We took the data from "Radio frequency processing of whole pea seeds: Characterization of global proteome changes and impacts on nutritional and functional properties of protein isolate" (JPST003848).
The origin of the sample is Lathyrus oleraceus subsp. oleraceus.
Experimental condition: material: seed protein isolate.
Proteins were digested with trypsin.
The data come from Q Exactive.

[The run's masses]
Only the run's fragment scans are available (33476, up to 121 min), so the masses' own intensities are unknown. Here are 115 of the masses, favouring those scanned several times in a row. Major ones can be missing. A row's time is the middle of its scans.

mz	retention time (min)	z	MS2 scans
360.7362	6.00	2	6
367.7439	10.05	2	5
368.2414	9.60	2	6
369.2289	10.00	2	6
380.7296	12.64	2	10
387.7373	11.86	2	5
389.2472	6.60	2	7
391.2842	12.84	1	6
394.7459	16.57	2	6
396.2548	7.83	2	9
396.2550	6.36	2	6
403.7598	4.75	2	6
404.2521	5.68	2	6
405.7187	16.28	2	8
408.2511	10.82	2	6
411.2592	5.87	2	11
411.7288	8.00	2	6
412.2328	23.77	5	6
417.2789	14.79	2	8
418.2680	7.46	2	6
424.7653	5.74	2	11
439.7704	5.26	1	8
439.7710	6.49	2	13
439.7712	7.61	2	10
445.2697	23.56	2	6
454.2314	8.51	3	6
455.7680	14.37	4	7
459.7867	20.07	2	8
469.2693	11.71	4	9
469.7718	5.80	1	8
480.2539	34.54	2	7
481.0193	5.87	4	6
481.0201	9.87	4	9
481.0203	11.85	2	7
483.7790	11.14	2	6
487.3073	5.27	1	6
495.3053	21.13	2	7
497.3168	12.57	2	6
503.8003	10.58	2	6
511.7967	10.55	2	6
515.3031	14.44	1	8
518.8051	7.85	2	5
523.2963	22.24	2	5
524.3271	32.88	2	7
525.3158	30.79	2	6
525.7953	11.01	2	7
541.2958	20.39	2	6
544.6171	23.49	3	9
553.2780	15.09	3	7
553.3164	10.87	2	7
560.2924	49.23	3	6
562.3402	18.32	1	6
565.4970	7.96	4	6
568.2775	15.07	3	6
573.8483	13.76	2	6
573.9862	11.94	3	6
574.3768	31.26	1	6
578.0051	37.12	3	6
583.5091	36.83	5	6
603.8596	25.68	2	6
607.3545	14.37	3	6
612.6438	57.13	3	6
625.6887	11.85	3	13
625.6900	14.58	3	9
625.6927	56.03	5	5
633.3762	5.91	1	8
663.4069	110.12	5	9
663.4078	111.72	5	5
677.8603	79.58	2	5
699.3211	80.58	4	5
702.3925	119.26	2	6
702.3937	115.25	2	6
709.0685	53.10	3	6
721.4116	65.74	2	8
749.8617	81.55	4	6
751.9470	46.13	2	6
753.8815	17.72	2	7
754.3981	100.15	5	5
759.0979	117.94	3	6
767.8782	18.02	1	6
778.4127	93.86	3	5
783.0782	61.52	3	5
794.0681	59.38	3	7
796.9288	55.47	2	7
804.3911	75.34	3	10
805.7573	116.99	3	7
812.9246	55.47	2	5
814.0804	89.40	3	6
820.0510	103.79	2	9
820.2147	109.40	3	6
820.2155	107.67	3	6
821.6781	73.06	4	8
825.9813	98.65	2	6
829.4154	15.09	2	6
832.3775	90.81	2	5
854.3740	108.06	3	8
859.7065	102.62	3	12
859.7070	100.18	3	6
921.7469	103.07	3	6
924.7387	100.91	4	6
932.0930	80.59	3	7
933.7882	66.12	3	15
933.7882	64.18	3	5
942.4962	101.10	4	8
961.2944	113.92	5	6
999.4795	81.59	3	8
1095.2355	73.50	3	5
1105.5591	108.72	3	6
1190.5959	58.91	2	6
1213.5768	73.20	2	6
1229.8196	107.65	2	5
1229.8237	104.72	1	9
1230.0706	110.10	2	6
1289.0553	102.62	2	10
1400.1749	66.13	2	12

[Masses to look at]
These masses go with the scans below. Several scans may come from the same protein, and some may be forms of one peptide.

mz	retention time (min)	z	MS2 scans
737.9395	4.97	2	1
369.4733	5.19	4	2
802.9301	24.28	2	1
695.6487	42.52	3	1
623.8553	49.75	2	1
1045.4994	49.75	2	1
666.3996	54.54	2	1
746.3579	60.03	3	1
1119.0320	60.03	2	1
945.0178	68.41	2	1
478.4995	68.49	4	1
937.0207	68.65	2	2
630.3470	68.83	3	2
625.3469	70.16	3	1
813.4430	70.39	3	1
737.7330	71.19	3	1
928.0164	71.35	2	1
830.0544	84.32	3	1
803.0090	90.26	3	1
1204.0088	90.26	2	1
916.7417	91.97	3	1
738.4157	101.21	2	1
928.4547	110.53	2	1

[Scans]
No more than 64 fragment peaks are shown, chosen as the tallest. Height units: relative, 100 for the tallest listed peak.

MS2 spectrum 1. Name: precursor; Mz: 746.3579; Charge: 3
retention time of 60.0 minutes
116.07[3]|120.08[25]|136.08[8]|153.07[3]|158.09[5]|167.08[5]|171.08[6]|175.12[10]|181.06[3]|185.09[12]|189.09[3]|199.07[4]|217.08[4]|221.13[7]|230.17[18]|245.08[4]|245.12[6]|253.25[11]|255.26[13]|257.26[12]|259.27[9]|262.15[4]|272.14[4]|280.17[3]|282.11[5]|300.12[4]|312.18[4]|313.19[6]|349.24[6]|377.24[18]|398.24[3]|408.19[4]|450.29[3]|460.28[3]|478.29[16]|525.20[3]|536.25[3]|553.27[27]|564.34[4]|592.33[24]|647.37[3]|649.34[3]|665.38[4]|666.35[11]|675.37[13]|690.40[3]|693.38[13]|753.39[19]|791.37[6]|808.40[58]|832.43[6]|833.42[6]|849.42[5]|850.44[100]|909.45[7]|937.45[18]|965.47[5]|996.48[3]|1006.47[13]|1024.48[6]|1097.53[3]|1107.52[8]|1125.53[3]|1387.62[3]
Fragment assignments: imm(F) at 120.08, imm(Y) at 136.08, y1-NH3 at 158.09, int. PS-H2O at 167.08, int. ST-H2O at 171.08, y1 at 175.12, int. PS at 185.09, int. ST at 189.09, int. TD-H2O at 199.07, int. TD at 217.08, whole tag at 230.17, int. DE at 245.08, y2-NH3 at 245.12, y2 at 262.15, int. DPS-H2O at 282.11, int. DPS at 300.12, a1 at 349.24, b1 at 377.24, y3-NH3 at 408.19, a2 at 450.29, b2-H2O at 460.28, b2 at 478.29, y5-NH3 at 536.25, y5 at 553.27, a3 at 564.34, b3 at 592.33, a4 at 665.38, y6 at 666.35, b4-H2O at 675.37, b4 at 693.38, y7 at 753.39, b5-NH3 at 791.37, b5 at 808.40, y8-H2O at 832.43, y8-NH3 at 833.42, y8 at 850.44, a6 at 909.45, b6 at 937.45, y9 at 965.47, a7 at 996.48, b7-H2O at 1006.47, b7 at 1024.48, a8 at 1097.53, b8-H2O at 1107.52, b8 at 1125.53, b10 at 1387.62
Proposed peptide: (+229.16)-FTNTDESTFDPSIGAYSR 0.99
Protein: Cupin type-1 domain-containing protein (KIW84_024656, A0A9D5BCZ9)

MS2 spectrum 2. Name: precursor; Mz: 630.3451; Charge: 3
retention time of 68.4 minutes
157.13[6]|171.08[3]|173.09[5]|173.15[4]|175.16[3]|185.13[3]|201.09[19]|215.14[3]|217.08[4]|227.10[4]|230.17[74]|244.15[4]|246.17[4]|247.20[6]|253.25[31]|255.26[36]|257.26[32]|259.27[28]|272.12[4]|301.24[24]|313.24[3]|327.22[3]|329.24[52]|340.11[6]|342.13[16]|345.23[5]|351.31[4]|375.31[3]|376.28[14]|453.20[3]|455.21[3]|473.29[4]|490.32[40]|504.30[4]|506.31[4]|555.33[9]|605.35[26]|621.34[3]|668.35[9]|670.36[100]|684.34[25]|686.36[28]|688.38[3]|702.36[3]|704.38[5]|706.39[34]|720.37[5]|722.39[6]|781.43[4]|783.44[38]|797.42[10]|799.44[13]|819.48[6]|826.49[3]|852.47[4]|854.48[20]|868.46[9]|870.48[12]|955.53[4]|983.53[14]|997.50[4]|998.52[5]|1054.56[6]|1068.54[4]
Fragment assignments: none
Proposed peptide: not identified

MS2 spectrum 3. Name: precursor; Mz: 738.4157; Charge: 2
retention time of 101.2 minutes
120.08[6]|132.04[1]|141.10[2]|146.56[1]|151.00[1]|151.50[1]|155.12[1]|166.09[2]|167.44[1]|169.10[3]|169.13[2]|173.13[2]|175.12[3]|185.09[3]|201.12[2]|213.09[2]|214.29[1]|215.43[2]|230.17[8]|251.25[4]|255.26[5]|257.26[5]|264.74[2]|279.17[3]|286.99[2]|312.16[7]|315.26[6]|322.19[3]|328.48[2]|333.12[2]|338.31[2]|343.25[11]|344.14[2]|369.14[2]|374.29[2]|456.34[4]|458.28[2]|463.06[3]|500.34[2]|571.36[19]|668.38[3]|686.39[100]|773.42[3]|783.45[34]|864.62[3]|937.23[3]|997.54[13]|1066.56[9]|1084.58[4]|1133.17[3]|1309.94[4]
Fragment assignments: imm(F) at 120.08, y1 at 166.09, int. SI-CO at 173.13, int. DP-CO at 185.09, int. SI at 201.12, int. DP at 213.09, whole tag at 230.17, y2 at 279.17, int. DPV at 312.16, a1 at 315.26, b1 at 343.25, int. LDD at 344.14, b2 at 456.34, b3 at 571.36, b4-H2O at 668.38, b4 at 686.39, b5 at 783.45, b7 at 997.54, b8-H2O at 1066.56, b8 at 1084.58
Proposed peptide: (+229.16)-LLDDPVDSIIF 0.99
Protein: Cupin type-1 domain-containing protein (KIW84_024656, A0A9D5BCZ9)

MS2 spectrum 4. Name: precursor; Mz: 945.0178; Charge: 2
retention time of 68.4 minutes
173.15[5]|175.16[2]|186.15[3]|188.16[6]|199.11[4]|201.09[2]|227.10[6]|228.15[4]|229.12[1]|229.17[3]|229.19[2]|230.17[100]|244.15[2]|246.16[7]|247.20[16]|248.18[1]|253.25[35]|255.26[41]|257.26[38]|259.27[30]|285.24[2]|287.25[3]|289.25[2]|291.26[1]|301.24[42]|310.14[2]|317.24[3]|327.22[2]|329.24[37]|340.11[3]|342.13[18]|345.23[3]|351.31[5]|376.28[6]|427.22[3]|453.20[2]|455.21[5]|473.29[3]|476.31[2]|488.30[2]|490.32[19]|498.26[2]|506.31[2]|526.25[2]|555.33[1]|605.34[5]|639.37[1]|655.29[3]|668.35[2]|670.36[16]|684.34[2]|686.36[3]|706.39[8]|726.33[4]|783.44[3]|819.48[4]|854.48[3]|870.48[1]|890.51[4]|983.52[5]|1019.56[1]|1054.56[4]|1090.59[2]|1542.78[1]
Fragment assignments: none
Proposed peptide: unidentified

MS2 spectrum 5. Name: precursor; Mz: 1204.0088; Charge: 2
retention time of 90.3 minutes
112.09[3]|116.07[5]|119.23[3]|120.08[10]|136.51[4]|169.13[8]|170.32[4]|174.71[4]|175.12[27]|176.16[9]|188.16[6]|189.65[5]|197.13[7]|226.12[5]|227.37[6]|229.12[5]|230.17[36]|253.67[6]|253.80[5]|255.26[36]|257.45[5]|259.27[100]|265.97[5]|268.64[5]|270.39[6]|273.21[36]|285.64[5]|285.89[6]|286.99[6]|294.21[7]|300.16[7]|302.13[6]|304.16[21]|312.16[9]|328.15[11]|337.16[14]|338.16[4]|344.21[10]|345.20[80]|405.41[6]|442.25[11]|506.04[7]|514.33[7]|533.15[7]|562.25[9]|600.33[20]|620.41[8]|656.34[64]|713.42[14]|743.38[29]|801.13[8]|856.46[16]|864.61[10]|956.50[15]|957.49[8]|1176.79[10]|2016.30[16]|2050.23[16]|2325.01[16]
Fragment assignments: imm(R-NH3) at 112.09, imm(F) at 120.08, y1 at 175.12, whole tag at 230.17, int. VDS at 302.13, y2 at 304.16, int. PVD at 312.16, b1 at 345.20, b2 at 442.25, y4 at 562.25, b4 at 656.34, b5 at 743.38, b6 at 856.46
Proposed peptide: [+229.1629]-DPVDSIIFGC[+45.9877]SSC[+45.9877]AEEEER 0.90
Protein: Cupin type-1 domain-containing protein (KIW84_024656, A0A9D5BCZ9)

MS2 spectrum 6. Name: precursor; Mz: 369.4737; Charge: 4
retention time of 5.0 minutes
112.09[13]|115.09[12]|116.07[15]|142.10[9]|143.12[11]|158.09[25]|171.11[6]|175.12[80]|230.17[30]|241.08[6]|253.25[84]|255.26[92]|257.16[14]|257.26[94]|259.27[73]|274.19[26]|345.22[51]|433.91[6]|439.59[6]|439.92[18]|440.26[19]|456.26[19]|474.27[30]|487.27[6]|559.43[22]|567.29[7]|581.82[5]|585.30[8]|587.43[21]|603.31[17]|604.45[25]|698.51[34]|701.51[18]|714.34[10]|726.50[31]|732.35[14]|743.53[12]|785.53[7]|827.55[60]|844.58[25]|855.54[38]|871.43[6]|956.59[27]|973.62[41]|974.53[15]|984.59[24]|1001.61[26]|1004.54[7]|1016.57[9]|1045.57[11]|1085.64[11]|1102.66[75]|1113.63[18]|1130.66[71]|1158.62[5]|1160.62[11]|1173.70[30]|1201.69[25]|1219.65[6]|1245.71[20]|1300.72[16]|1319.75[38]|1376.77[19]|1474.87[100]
Fragment assignments: imm(R-NH3) at 112.09, y1-NH3 at 158.09, y1 at 175.12, whole tag at 230.17, y2-NH3 at 257.16, y2 at 274.19, y3 at 345.22, y4-H2O at 456.26, y4 at 474.27, a1 at 559.43, y5-H2O at 585.30, b1 at 587.43, y5 at 603.31, y6-H2O at 714.34, b2-NH3 at 726.50, y6 at 732.35, b2 at 743.53, a3 at 844.58, b3-NH3 at 855.54, y7-NH3 at 871.43, a4 at 973.62, b4-NH3 at 984.59, b4 at 1001.61, a5 at 1102.66, b5-NH3 at 1113.63, b5 at 1130.66, a6 at 1173.70, b6 at 1201.69, precursor at 1474.87
Proposed peptide: (+229.16)-K(+229.16)REEEAVR 0.99
Protein: Cupin type-1 domain-containing protein (KIW84_024656, A0A9D5BCZ9)

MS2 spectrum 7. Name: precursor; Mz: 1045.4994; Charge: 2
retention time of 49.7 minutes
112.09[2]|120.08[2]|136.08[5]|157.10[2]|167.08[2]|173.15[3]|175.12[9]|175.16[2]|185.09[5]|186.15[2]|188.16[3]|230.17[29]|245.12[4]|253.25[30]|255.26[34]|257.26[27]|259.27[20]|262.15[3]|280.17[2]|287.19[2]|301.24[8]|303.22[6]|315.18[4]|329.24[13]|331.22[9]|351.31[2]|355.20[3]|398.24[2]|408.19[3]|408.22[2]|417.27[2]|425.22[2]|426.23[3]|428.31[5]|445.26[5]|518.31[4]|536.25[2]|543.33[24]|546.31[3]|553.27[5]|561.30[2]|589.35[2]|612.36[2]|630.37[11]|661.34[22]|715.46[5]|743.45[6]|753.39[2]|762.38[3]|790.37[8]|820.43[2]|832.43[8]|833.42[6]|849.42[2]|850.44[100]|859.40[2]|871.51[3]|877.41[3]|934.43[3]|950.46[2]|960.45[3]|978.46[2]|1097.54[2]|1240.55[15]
Against scan 1, this peptide measures about 147.07 Da lighter. Shared peaks include that scan's y1, y2, y5, y7 and y8. Moved by the same mass: scan 1's b2 to 331.22 (b1 here), b3 to 445.26 (b2 here), b4 to 546.31 (b3 here), b5 to 661.34 (b4 here), b6 to 790.37 (b5 here).
Fragment assignments: imm(R-NH3) at 112.09, imm(F) at 120.08, imm(Y) at 136.08, int. PS-CO at 157.10, int. PS-H2O at 167.08, y1 at 175.12, int. PS at 185.09, whole tag at 230.17, y2-NH3 at 245.12, y2 at 262.15, a1 at 303.22, b1 at 331.22, int. PSIG at 355.20, y3-NH3 at 408.19, a2 at 417.27, y3 at 425.22, int. PSIGA at 426.23, b2 at 445.26, a3 at 518.31, y5-NH3 at 536.25, b3 at 546.31, y5 at 553.27, b4 at 661.34, y7 at 753.39, a5 at 762.38, b5 at 790.37, y8-H2O at 832.43, y8-NH3 at 833.42, a6 at 849.42, y8 at 850.44, b6-H2O at 859.40, b6 at 877.41, a7 at 950.46, b7-H2O at 960.45, b7 at 978.46, b9 at 1240.55
Proposed peptide: (+229.16)-TNTDESTFDPSIGAYSR 0.99
Protein: Cupin type-1 domain-containing protein (KIW84_024656, A0A9D5BCZ9)

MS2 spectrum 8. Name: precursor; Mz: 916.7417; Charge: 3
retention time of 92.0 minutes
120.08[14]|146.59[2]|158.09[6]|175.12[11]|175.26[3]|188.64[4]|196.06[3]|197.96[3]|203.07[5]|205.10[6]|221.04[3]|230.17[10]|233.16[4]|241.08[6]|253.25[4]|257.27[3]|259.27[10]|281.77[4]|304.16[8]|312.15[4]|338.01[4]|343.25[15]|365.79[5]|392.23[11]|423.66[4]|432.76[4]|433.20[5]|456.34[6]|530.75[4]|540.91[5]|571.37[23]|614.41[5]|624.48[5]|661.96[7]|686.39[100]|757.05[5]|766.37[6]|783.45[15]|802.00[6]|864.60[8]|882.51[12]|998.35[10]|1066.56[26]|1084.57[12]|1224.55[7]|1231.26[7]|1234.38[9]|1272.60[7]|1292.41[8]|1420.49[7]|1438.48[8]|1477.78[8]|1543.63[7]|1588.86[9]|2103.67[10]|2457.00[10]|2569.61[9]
Against scan 5, the neutral mass is about 341.20 Da heavier. Shared peaks include that scan's y1 and y2. Moved by the same mass: that scan's b1 to 686.39 (b4 here), b2 to 783.45 (b5 here), b5 to 1084.57 (b8 here).
Fragment assignments: imm(F) at 120.08, y1-NH3 at 158.09, y1 at 175.12, int. DS at 203.07, int. FG at 205.10, int. C[+45.9877]A at 221.04, whole tag at 230.17, y2 at 304.16, int. DPV at 312.15, b1 at 343.25, y3 at 433.20, b2 at 456.34, b3 at 571.37, b4 at 686.39, b5 at 783.45, b6 at 882.51, y8 at 998.35, b8-H2O at 1066.56, b8 at 1084.57, y10 at 1234.38, y12 at 1438.48
Proposed peptide: [+229.1629]-LLDDPVDSIIFGC[+45.9877]SSC[+45.9877]AEEEER 0.90
Protein: Cupin type-1 domain-containing protein (KIW84_024656, A0A9D5BCZ9)

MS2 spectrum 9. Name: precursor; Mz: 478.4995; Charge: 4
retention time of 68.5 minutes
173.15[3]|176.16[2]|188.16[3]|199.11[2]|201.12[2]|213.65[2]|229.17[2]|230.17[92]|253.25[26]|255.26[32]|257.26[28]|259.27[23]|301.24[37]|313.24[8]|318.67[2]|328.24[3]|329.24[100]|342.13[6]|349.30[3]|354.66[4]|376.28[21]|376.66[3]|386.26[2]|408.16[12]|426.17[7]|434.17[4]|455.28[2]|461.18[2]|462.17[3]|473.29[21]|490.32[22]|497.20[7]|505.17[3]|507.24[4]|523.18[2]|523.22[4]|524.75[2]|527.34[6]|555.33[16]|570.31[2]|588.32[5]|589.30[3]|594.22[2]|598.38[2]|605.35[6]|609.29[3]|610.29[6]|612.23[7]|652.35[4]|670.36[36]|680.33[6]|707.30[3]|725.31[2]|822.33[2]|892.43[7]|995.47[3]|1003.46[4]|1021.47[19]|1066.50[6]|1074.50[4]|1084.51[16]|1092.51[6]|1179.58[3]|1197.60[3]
Fragment assignments: whole tag at 230.17, a1 at 301.24, b1 at 329.24, y1 at 376.28, y2-NH3 at 473.29, y2 at 490.32, a3 at 527.34, b3 at 555.33, y3-NH3 at 588.32, y3 at 605.35, b6 at 892.43, b7-H2O at 1003.46, b7 at 1021.47, b8-H2O at 1074.50, b8 at 1092.51
Proposed peptide: (+229.16)-VPEDLAEAITDNK(+229.16) with a calcium ion in place of two protons (+37.947 Da); the site is not settled 0.90
Protein: Cupin type-1 domain-containing protein (KIW84_024656, A0A9D5BCZ9)

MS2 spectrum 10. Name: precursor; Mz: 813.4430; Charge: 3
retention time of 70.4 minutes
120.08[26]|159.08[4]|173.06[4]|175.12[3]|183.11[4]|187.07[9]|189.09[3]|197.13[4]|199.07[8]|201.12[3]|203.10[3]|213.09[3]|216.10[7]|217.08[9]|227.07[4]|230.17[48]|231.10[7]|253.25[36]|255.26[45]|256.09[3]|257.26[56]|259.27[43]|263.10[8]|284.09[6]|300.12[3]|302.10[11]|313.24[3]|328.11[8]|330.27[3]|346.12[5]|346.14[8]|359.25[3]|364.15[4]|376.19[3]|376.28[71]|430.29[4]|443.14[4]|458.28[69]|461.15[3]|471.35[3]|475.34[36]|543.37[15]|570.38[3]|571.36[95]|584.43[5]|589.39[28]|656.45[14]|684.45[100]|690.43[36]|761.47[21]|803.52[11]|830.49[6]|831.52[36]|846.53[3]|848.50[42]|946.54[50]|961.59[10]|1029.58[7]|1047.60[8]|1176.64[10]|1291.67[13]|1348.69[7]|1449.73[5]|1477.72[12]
Fragment assignments: imm(F) at 120.08, int. SA at 159.08, int. DG at 173.06, int. IS-H2O at 183.11, int. GE at 187.07, int. DT-CO at 189.09, int. DT-H2O at 199.07, int. IS at 201.12, int. TE-CO at 203.10, int. TE-H2O at 213.09, int. TN at 216.10, int. DT at 217.08, whole tag at 230.17, int. TE at 231.10, int. FD at 263.10, int. EDG-H2O at 284.09, int. EDG at 302.10, int. DTE-H2O at 328.11, int. DTE at 346.12, int. FDT-H2O at 346.14, y1-NH3 at 359.25, int. FDT at 364.15, int. LFD at 376.19, y1 at 376.28, a1 at 430.29, b1 at 458.28, int. DTED at 461.15, y2 at 475.34, a2 at 543.37, b2 at 571.36, y3 at 589.39, a3 at 656.45, b3 at 684.45, y4 at 690.43, y5 at 761.47, a4 at 803.52, y6-H2O at 830.49, b4 at 831.52, y6 at 848.50, b5 at 946.54, y7 at 961.59, b6-H2O at 1029.58, b6 at 1047.60, b7 at 1176.64, b8 at 1291.67, b9 at 1348.69, a10 at 1449.73, b10 at 1477.72
Proposed peptide: (+229.16)-K(+100.02)ILFDTEDGEISATNVK(+229.16) 0.90
Protein: Cupin type-1 domain-containing protein (KIW84_024656, A0A9D5BCZ9)

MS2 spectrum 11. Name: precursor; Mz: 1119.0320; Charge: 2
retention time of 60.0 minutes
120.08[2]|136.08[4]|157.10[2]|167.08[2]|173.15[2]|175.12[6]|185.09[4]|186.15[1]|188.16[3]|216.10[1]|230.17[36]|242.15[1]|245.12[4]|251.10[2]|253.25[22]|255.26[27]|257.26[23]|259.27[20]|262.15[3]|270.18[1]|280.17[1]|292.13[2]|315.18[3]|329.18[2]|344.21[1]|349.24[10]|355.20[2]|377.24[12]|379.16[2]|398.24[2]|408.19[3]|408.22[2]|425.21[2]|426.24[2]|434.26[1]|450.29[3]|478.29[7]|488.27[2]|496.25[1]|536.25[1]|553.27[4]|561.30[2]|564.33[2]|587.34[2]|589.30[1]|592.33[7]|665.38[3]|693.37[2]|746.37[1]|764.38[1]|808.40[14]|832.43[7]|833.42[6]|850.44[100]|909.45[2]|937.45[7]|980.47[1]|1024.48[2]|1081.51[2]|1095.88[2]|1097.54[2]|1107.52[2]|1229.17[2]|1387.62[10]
Same neutral mass as scan 1, at another charge and at about the same time. Shared peaks include that scan's b5, b6, b7, b10, y1, y2, y5 and y8.
Fragment assignments: imm(F) at 120.08, imm(Y) at 136.08, int. PS-CO at 157.10, int. PS-H2O at 167.08, y1 at 175.12, int. PS at 185.09, int. TN at 216.10, whole tag at 230.17, int. IGA at 242.15, y2-NH3 at 245.12, int. YS at 251.10, y2 at 262.15, int. GAY at 292.13, int. SIGA at 329.18, a1 at 349.24, int. PSIG at 355.20, b1 at 377.24, int. GAYS at 379.16, y3-NH3 at 408.19, y3 at 425.21, int. PSIGA at 426.24, a2 at 450.29, b2 at 478.29, y4 at 496.25, y5-NH3 at 536.25, y5 at 553.27, a3 at 564.33, int. PSIGAY at 589.30, b3 at 592.33, a4 at 665.38, b4 at 693.37, b5 at 808.40, y8-H2O at 832.43, y8-NH3 at 833.42, y8 at 850.44, a6 at 909.45, b6 at 937.45, b7 at 1024.48, b8-H2O at 1107.52, b10 at 1387.62
Proposed peptide: (+229.16)-FTNTDESTFDPSIGAYSR 0.99
Protein: Cupin type-1 domain-containing protein (KIW84_024656, A0A9D5BCZ9)

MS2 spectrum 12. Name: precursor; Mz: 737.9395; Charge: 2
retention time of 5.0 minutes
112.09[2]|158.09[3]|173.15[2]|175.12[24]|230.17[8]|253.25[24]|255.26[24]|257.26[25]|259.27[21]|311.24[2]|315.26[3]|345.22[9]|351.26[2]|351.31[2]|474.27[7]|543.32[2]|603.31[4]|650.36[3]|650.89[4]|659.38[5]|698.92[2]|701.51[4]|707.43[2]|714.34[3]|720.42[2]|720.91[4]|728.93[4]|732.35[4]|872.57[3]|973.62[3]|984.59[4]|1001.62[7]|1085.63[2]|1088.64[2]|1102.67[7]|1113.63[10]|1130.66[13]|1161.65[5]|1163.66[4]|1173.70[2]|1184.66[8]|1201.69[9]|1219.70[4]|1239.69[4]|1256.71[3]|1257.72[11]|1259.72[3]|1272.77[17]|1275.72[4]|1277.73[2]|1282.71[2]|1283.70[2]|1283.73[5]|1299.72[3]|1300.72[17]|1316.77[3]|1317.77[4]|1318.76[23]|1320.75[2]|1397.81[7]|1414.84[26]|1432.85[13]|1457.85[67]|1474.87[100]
Same neutral mass as scan 6, in a different charge state and at about the same time. Recurring here: that scan's b4, b5, b6, y1, y3, y4, y5 and y6.
Fragment assignments: imm(R-NH3) at 112.09, y1-NH3 at 158.09, y1 at 175.12, whole tag at 230.17, y3 at 345.22, y4 at 474.27, y5 at 603.31, b7^2 at 650.89, y6-H2O at 714.34, precursor-H2O^2 at 728.93, y6 at 732.35, b3 at 872.57, a4 at 973.62, b4-NH3 at 984.59, b4 at 1001.62, a5 at 1102.67, b5-NH3 at 1113.63, b5 at 1130.66, a6 at 1173.70, b6-NH3 at 1184.66, b6 at 1201.69, b7-NH3 at 1283.73, precursor at 1474.87
Proposed peptide: (+229.16)-K(+229.16)REEEAVR 0.99
Protein: Cupin type-1 domain-containing protein (KIW84_024656, A0A9D5BCZ9)

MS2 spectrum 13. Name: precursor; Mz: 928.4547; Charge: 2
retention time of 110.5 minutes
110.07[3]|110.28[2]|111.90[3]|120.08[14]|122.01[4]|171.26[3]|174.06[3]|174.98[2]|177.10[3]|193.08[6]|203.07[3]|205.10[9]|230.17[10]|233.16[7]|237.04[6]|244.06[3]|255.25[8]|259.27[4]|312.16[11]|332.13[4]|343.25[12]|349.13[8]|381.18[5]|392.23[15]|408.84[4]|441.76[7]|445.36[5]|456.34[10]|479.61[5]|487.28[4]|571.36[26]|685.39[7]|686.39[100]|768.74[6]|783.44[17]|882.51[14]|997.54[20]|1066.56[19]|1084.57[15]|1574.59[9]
Compared with scan 8, the neutral mass is about 892.31 Da lighter. Recurring here: that scan's b1, b2, b3, b4, b5, b6 and b8.
Fragment assignments: imm(F) at 120.08, int. FG-CO at 177.10, y2 at 193.08, int. DS at 203.07, int. FG at 205.10, whole tag at 230.17, int. C[+45.9877]S at 237.04, int. DPV at 312.16, b1 at 343.25, b2 at 456.34, b3 at 571.36, b4 at 686.39, b5 at 783.44, b6 at 882.51, b7 at 997.54, b8-H2O at 1066.56, b8 at 1084.57
Proposed peptide: [+229.1629]-LLDDPVDSIIFGC[+45.9877]SS 0.90
Protein: Cupin type-1 domain-containing protein (KIW84_024656, A0A9D5BCZ9)

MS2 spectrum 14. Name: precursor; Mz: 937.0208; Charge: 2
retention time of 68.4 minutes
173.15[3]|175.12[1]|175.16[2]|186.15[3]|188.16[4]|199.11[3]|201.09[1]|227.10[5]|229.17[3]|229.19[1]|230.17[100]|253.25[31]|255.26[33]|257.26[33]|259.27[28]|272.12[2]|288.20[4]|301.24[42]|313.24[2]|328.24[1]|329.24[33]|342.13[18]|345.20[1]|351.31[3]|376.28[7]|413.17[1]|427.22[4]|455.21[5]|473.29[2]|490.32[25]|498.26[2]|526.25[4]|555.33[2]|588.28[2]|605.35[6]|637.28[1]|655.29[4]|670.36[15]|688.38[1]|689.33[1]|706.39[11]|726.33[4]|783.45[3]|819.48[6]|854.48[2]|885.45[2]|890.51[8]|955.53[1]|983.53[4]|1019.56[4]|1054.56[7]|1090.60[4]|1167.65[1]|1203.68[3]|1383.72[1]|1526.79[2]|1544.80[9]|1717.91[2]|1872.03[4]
Against scan 9, the neutral mass is about 37.94 Da lighter. The peaks in common include that scan's b1, b3, y1, y2 and y3. Moved by the same mass: scan 9's b6 to 854.48, b7 to 983.53, b8 to 1054.56.
Fragment assignments: whole tag at 230.17, int. AEA at 272.12, a1 at 301.24, b1 at 329.24, int. PED at 342.13, y1 at 376.28, int. PEDL at 455.21, y2-NH3 at 473.29, y2 at 490.32, int. PEDLA at 526.25, b3 at 555.33, y3 at 605.35, int. PEDLAE at 655.29, b4 at 670.36, y4-H2O at 688.38, y4 at 706.39, b5 at 783.45, y5 at 819.48, b6 at 854.48, y6 at 890.51, a7 at 955.53, b7 at 983.53, y7 at 1019.56, b8 at 1054.56, y8 at 1090.60, b9 at 1167.65, y9 at 1203.68, b11 at 1383.72, y12-H2O at 1526.79, y12 at 1544.80
Proposed peptide: (+229.16)-VPEDLAEAITDNK(+229.16) 0.99
Protein: Cupin type-1 domain-containing protein (KIW84_024656, A0A9D5BCZ9)

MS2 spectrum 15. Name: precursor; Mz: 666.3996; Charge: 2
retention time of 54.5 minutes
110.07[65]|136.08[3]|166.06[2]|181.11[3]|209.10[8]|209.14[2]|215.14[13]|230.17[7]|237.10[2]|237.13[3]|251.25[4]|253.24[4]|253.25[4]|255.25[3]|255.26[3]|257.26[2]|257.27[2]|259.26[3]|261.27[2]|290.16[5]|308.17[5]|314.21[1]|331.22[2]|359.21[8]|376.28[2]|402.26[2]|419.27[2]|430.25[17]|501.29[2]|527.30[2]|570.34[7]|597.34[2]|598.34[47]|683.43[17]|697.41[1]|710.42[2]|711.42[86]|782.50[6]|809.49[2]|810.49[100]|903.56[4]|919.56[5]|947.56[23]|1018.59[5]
Fragment assignments: imm(H) at 110.07, int. HA-CO at 181.11, int. HA at 209.10, int. VH-CO at 209.14, y2 at 215.14, whole tag at 230.17, int. VH at 237.13, int. VHA at 308.17, y3 at 314.21, a1 at 331.22, b1 at 359.21, a2 at 402.26, b2 at 430.25, b3 at 527.30, a4 at 570.34, b4 at 598.34, a5 at 683.43, b5 at 711.42, a6 at 782.50, b6 at 810.49, a7 at 919.56, b7 at 947.56, b8 at 1018.59
Proposed peptide: (+229.16)-EAPAIVHAVPV 0.99
Protein: Cupin type-1 domain-containing protein (KIW84_024656, A0A9D5BCZ9)

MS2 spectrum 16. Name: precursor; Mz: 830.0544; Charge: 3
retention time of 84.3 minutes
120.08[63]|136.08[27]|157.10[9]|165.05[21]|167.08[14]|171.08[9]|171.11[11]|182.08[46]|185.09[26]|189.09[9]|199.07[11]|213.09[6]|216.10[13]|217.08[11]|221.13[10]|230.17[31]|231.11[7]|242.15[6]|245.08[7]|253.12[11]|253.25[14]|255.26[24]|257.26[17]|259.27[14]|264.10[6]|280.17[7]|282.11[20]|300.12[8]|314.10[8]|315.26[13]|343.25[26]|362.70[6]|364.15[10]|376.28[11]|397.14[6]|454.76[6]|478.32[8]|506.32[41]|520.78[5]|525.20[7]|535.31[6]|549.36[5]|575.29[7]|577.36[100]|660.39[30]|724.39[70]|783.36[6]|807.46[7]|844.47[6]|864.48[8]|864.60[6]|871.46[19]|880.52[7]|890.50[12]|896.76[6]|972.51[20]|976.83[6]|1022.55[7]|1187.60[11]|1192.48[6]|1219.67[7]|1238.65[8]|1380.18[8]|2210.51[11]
Fragment assignments: imm(F) at 120.08, imm(Y) at 136.08, int. PS-CO at 157.10, int. PS-H2O at 167.08, int. ST-H2O at 171.08, int. IG at 171.11, y1 at 182.08, int. PS at 185.09, int. ST at 189.09, int. TD-H2O at 199.07, int. DP at 213.09, int. TN at 216.10, int. TD at 217.08, whole tag at 230.17, int. IGA at 242.15, int. DE at 245.08, y2 at 253.12, int. DPS-H2O at 282.11, int. DPS at 300.12, a1 at 315.26, b1 at 343.25, int. TFD at 364.15, a2 at 478.32, b2 at 506.32, a3 at 549.36, b3 at 577.36, b4-CH4SO at 660.39, b4 at 724.39, b5-CH4SO at 807.46, b5 at 871.46, b6 at 972.51, b7-CH4SO at 1022.55, b8 at 1187.60
Proposed peptide: (+229.16)-IYAM(+15.99)FTNTDESTFDPSIGAY 0.90
Protein: Cupin type-1 domain-containing protein (KIW84_024656, A0A9D5BCZ9)

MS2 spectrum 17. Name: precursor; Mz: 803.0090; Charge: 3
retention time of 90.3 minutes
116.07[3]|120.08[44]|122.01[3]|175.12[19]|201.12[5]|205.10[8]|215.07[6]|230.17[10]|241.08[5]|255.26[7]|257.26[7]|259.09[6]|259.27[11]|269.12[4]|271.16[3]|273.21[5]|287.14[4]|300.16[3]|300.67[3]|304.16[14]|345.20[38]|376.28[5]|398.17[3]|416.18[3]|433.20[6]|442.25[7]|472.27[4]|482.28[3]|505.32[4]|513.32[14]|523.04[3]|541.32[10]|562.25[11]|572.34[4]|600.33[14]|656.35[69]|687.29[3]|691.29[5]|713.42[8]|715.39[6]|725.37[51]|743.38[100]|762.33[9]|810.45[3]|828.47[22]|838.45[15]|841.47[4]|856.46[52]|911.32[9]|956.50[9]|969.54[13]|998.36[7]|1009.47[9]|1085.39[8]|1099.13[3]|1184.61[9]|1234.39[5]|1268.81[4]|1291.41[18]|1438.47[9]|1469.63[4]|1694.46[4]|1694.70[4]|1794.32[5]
The same neutral mass as scan 5, in a different charge state and at about the same time. Shared peaks include scan 5's b1, b2, b4, b5, b6, y1, y2 and y4.
Fragment assignments: imm(F) at 120.08, y1 at 175.12, int. SI at 201.12, int. FG at 205.10, whole tag at 230.17, int. EE-H2O at 241.08, int. EE at 259.09, y2-NH3 at 287.14, y2 at 304.16, b1 at 345.20, y3-NH3 at 416.18, y3 at 433.20, b2 at 442.25, a3 at 513.32, b3 at 541.32, y4 at 562.25, b4 at 656.35, y5 at 691.29, a5 at 715.39, b5-H2O at 725.37, b5 at 743.38, y6 at 762.33, a6 at 828.47, b6-H2O at 838.45, b6 at 856.46, y7 at 911.32, b7 at 969.54, y8 at 998.36, y9 at 1085.39, y10 at 1234.39, y11 at 1291.41, y12 at 1438.47
Proposed peptide: [+229.1629]-DPVDSIIFGC[+45.9877]SSC[+45.9877]AEEEER 0.90
Protein: Cupin type-1 domain-containing protein (KIW84_024656, A0A9D5BCZ9)

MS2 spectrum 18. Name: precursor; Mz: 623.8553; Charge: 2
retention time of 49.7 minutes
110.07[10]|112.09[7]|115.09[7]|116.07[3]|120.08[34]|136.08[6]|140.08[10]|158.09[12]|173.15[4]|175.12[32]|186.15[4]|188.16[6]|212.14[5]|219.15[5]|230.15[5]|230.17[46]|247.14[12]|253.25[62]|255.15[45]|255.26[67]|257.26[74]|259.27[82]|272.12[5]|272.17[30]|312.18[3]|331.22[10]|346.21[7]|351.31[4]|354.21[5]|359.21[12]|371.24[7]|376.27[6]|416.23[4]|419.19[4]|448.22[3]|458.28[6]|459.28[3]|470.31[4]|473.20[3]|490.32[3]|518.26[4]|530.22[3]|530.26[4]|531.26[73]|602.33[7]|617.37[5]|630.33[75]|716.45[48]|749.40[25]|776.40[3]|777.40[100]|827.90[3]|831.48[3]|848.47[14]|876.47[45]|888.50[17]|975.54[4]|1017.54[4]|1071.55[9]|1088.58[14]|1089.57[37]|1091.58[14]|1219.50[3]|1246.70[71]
Fragment assignments: imm(R-NH3) at 112.09, imm(F) at 120.08, y1-NH3 at 158.09, y1 at 175.12, int. VF-CO at 219.15, whole tag at 230.17, int. VF at 247.14, y2-NH3 at 255.15, int. GDV at 272.12, y2 at 272.17, a1 at 331.22, int. VFV at 346.21, y3-NH3 at 354.21, b1 at 359.21, y3 at 371.24, b2 at 416.23, int. GDVF at 419.19, y4 at 470.31, b3 at 531.26, a4 at 602.33, y5 at 617.37, b4 at 630.33, y6 at 716.45, a5 at 749.40, b5 at 777.40, y7 at 831.48, a6 at 848.47, b6 at 876.47, y8 at 888.50, b7 at 975.54, precursor at 1246.70
Proposed peptide: (+229.16)-Q(+0.98)GDVFVVPR 0.99
Protein: Cupin type-1 domain-containing protein (KIW84_024656, A0A9D5BCZ9)

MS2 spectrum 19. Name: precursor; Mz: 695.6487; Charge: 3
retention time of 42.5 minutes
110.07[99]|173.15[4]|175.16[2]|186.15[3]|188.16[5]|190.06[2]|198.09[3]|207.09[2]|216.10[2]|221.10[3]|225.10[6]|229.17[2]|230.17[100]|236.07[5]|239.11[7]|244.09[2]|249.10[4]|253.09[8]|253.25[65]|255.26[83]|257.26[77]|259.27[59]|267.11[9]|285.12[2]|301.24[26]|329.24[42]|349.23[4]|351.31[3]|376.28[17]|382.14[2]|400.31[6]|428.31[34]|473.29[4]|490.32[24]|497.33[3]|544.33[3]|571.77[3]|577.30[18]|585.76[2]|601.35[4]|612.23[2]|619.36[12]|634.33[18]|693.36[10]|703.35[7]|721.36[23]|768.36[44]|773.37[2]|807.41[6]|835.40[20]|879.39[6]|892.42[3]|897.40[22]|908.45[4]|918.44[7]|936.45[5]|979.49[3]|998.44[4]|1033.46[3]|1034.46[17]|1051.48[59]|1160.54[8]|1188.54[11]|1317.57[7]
Fragment assignments: imm(H) at 110.07, int. NT-H2O at 198.09, int. NT at 216.10, int. DH-CO at 225.10, whole tag at 230.17, int. HE-CO at 239.11, int. EN at 244.09, int. HE-H2O at 249.10, int. DH at 253.09, int. HE at 267.11, a1 at 301.24, b1 at 329.24, y1 at 376.28, int. DHE at 382.14, a2 at 400.31, b2 at 428.31, y2-NH3 at 473.29, y2 at 490.32, b3 at 577.30, b9-H2O^2 at 585.76, y3-H2O at 601.35, y3 at 619.36, b4 at 634.33, a5 at 693.36, b5-H2O at 703.35, b5 at 721.36, y4 at 768.36, a6 at 807.41, b6 at 835.40, y5-H2O at 879.39, y5 at 897.40, a7 at 908.45, b7-H2O at 918.44, b7 at 936.45, b8-H2O at 1033.46, y6 at 1034.46, b8 at 1051.48, a9 at 1160.54, b9 at 1188.54, b10 at 1317.57
Proposed peptide: [+229.1629]-VVC[+45.9877]GSNTDHEC[+45.9877]ENK[+229.1629] 0.90
Protein: Cupin type-1 domain-containing protein (KIW84_024656, A0A9D5BCZ9)

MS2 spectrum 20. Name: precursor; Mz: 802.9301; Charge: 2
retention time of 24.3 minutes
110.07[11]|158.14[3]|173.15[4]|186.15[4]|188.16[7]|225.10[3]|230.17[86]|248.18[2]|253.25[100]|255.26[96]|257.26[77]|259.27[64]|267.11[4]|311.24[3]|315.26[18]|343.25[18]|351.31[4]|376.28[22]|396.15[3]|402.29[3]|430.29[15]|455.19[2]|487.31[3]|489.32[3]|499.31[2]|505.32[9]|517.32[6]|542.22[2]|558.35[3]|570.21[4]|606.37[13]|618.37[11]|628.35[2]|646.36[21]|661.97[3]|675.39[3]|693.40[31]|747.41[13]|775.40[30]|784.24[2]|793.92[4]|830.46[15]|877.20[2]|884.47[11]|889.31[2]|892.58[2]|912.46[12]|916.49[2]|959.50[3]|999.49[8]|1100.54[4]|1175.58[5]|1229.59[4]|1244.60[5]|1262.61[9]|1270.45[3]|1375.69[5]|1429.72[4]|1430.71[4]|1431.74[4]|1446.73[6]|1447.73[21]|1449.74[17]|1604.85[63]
Fragment assignments: imm(H) at 110.07, whole tag at 230.17, a1 at 315.26, b1 at 343.25, y1 at 376.28, int. EEH at 396.15, a2 at 402.29, b2 at 430.29, int. EHST at 455.19, y2-H2O at 487.31, a3 at 489.32, b3-H2O at 499.31, y2 at 505.32, b3 at 517.32, y3 at 606.37, a4 at 618.37, b4-H2O at 628.35, b4 at 646.36, y4-H2O at 675.39, y4 at 693.40, a5 at 747.41, b5 at 775.40, precursor-H2O^2 at 793.92, y5 at 830.46, a6 at 884.47, b6 at 912.46, y6 at 959.50, b7 at 999.49, b8 at 1100.54, y8 at 1175.58, b9 at 1229.59, y9-H2O at 1244.60, y9 at 1262.61, precursor at 1604.85
Proposed peptide: (+229.16)-LSSEEHSTEK(+229.16) 0.99
Protein: Cupin type-1 domain-containing protein (KIW84_024656, A0A9D5BCZ9)

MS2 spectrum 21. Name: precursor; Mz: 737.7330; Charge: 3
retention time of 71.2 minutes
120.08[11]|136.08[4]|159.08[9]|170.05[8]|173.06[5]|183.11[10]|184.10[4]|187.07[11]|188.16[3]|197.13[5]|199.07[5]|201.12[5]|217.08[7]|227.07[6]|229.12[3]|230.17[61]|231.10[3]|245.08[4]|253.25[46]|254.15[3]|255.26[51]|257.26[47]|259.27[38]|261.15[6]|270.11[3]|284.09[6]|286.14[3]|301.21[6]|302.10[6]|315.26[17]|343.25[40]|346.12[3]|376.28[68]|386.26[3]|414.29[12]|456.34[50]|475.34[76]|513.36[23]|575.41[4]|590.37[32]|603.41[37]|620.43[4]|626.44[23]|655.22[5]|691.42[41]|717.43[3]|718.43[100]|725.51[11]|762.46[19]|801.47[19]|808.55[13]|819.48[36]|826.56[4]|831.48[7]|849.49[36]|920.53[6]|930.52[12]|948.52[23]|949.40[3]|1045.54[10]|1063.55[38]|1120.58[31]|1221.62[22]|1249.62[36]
Fragment assignments: imm(F) at 120.08, int. SA at 159.08, int. DG at 173.06, int. IS-H2O at 183.11, int. GE at 187.07, int. DT-H2O at 199.07, int. IS at 201.12, int. DT at 217.08, int. ED-H2O at 227.07, whole tag at 230.17, int. TE at 231.10, int. ED at 245.08, int. EDG-H2O at 284.09, int. EDG at 302.10, a1 at 315.26, b1 at 343.25, int. DTE at 346.12, y1 at 376.28, b2 at 456.34, y2 at 475.34, a3 at 575.41, y3 at 590.37, b3 at 603.41, y4 at 691.42, b4 at 718.43, y5 at 762.46, b5-H2O at 801.47, b5 at 819.48, y6-H2O at 831.48, y6 at 849.49, a6 at 920.53, b6 at 948.52, b7-H2O at 1045.54, b7 at 1063.55, b8 at 1120.58, a9 at 1221.62, b9 at 1249.62
Proposed peptide: (+229.16)-ILFDTEDGEISATN(+0.98)VK(+229.16) 0.99
Protein: Cupin type-1 domain-containing protein (KIW84_024656, A0A9D5BCZ9)

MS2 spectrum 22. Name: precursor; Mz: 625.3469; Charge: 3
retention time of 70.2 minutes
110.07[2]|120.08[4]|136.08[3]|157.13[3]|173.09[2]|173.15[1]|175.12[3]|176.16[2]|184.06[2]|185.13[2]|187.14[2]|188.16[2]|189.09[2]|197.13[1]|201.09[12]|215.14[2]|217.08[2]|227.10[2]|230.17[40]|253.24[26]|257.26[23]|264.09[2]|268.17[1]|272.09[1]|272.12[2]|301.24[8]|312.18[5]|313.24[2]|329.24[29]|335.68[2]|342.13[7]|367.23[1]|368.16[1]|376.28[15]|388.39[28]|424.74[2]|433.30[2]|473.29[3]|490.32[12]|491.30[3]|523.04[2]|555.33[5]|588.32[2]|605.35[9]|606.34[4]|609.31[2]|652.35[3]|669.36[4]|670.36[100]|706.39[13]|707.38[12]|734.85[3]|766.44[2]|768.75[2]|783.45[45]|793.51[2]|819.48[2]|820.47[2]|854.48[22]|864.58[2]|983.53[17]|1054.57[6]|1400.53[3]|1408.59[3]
Fragment assignments: int. LA-CO at 157.13, int. AE-CO at 173.09, int. LA at 185.13, int. IT-CO at 187.14, int. TD-CO at 189.09, int. IT-H2O at 197.13, int. AE at 201.09, int. IT at 215.14, int. TD at 217.08, int. PE at 227.10, whole tag at 230.17, int. AEA at 272.12, a1 at 301.24, b1 at 329.24, int. PED at 342.13, y1 at 376.28, y2-NH3 at 473.29, y2 at 490.32, b3 at 555.33, y3-NH3 at 588.32, y3 at 605.35, b4-H2O at 652.35, b4 at 670.36, y4 at 706.39, b5 at 783.45, y5 at 819.48, b6 at 854.48, b7 at 983.53, b8 at 1054.57
Proposed peptide: (+229.16)-VPEDLAEAITDNK(+229.16) isolated at M+1 0.85
Protein: Cupin type-1 domain-containing protein (KIW84_024656, A0A9D5BCZ9)

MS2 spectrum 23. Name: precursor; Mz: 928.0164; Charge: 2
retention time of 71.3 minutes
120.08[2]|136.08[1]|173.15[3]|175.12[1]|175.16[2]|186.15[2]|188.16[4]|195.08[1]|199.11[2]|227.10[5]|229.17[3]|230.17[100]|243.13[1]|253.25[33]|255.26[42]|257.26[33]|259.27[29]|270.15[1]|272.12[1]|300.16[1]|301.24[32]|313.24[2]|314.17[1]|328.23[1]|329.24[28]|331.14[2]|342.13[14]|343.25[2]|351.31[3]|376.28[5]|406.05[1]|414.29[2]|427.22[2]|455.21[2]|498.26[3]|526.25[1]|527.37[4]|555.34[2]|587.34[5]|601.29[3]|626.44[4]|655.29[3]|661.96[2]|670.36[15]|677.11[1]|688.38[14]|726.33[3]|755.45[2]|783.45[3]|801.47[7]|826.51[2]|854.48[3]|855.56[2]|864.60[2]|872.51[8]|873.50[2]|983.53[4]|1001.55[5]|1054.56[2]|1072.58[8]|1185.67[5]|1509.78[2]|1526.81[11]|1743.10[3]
Compared with scan 14, this peptide measures about 18.01 Da lighter. Shared peaks include scan 14's b1, b3, b4, b5, b6, b7, b8 and y1. Shifted by that mass: scan 14's y3 to 587.34, y4 to 688.38, y5 to 801.47, y6 to 872.51, y7 to 1001.55.
Fragment assignments: whole tag at 230.17, int. AEA at 272.12, int. DLA at 300.16, a1 at 301.24, int. LAE at 314.17, b1 at 329.24, int. PED at 342.13, y1 at 376.28, int. PEDL at 455.21, int. PEDLA at 526.25, b3 at 555.34, y3 at 587.34, int. PEDLAE at 655.29, b4 at 670.36, y4 at 688.38, a5 at 755.45, b5 at 783.45, y5 at 801.47, b6 at 854.48, y6 at 872.51, b7 at 983.53, y7 at 1001.55, b8 at 1054.56, y8 at 1072.58, y9 at 1185.67, y12 at 1526.81
Proposed peptide: (+229.16)-VPEDLAEAITD(-18.01)NK(+229.16) 0.85; alternatively (+229.16)-VPEDLAEAIT(-18.01)DNK(+229.16) 0.05
These differ only in where the modification sits.
Protein: Cupin type-1 domain-containing protein (KIW84_024656, A0A9D5BCZ9)

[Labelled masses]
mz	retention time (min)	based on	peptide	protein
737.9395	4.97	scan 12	(+229.16)-K(+229.16)REEEAVR	Cupin type-1 domain-containing protein (A0A9D5BCZ9)
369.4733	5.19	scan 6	(+229.16)-K(+229.16)REEEAVR	Cupin type-1 domain-containing protein (A0A9D5BCZ9)
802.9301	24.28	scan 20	(+229.16)-LSSEEHSTEK(+229.16)	Cupin type-1 domain-containing protein (A0A9D5BCZ9)
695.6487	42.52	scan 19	[+229.1629]-VVC[+45.9877]GSNTDHEC[+45.9877]ENK[+229.1629]	Cupin type-1 domain-containing protein (A0A9D5BCZ9)
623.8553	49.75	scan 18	(+229.16)-Q(+0.98)GDVFVVPR	Cupin type-1 domain-containing protein (A0A9D5BCZ9)
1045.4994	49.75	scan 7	(+229.16)-TNTDESTFDPSIGAYSR	Cupin type-1 domain-containing protein (A0A9D5BCZ9)
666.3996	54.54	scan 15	(+229.16)-EAPAIVHAVPV	Cupin type-1 domain-containing protein (A0A9D5BCZ9)
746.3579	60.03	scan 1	(+229.16)-FTNTDESTFDPSIGAYSR	Cupin type-1 domain-containing protein (A0A9D5BCZ9)
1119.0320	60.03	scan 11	(+229.16)-FTNTDESTFDPSIGAYSR	Cupin type-1 domain-containing protein (A0A9D5BCZ9)
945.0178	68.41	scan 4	unknown	-
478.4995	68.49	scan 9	(+229.16)-VPEDLAEAITDNK(+229.16) plus a calcium ion in place of two protons (+37.947 Da), site not determined	Cupin type-1 domain-containing protein (A0A9D5BCZ9)
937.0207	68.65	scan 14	(+229.16)-VPEDLAEAITDNK(+229.16)	Cupin type-1 domain-containing protein (A0A9D5BCZ9)
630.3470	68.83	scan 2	unknown	-
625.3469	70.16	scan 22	(+229.16)-VPEDLAEAITDNK(+229.16) isolated at M+1	Cupin type-1 domain-containing protein (A0A9D5BCZ9)
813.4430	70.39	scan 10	(+229.16)-K(+100.02)ILFDTEDGEISATNVK(+229.16)	Cupin type-1 domain-containing protein (A0A9D5BCZ9)
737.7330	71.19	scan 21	(+229.16)-ILFDTEDGEISATN(+0.98)VK(+229.16)	Cupin type-1 domain-containing protein (A0A9D5BCZ9)
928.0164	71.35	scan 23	(+229.16)-VPEDLAEAITD(-18.01)NK(+229.16) (site uncertain)	Cupin type-1 domain-containing protein (A0A9D5BCZ9)
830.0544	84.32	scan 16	(+229.16)-IYAM(+15.99)FTNTDESTFDPSIGAY	Cupin type-1 domain-containing protein (A0A9D5BCZ9)
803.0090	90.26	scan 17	[+229.1629]-DPVDSIIFGC[+45.9877]SSC[+45.9877]AEEEER	Cupin type-1 domain-containing protein (A0A9D5BCZ9)
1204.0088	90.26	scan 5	[+229.1629]-DPVDSIIFGC[+45.9877]SSC[+45.9877]AEEEER	Cupin type-1 domain-containing protein (A0A9D5BCZ9)
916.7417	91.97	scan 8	[+229.1629]-LLDDPVDSIIFGC[+45.9877]SSC[+45.9877]AEEEER	Cupin type-1 domain-containing protein (A0A9D5BCZ9)
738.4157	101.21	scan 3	(+229.16)-LLDDPVDSIIF	Cupin type-1 domain-containing protein (A0A9D5BCZ9)
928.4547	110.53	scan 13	[+229.1629]-LLDDPVDSIIFGC[+45.9877]SS	Cupin type-1 domain-containing protein (A0A9D5BCZ9)

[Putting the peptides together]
- Scans 1, 3, 5, 6, 7, 8, 9, 10, 11, 12, 13, 14, 15, 16, 17, 18, 19, 20, 21, 22 and 23: 15 peptides of Cupin type-1 domain-containing protein (KIW84_024656, A0A9D5BCZ9). These scans cover residues 31-40, 53-69, 152-173, 192-215, 313-326, 332-340, 400-421 and 556-563 of its 822 residues.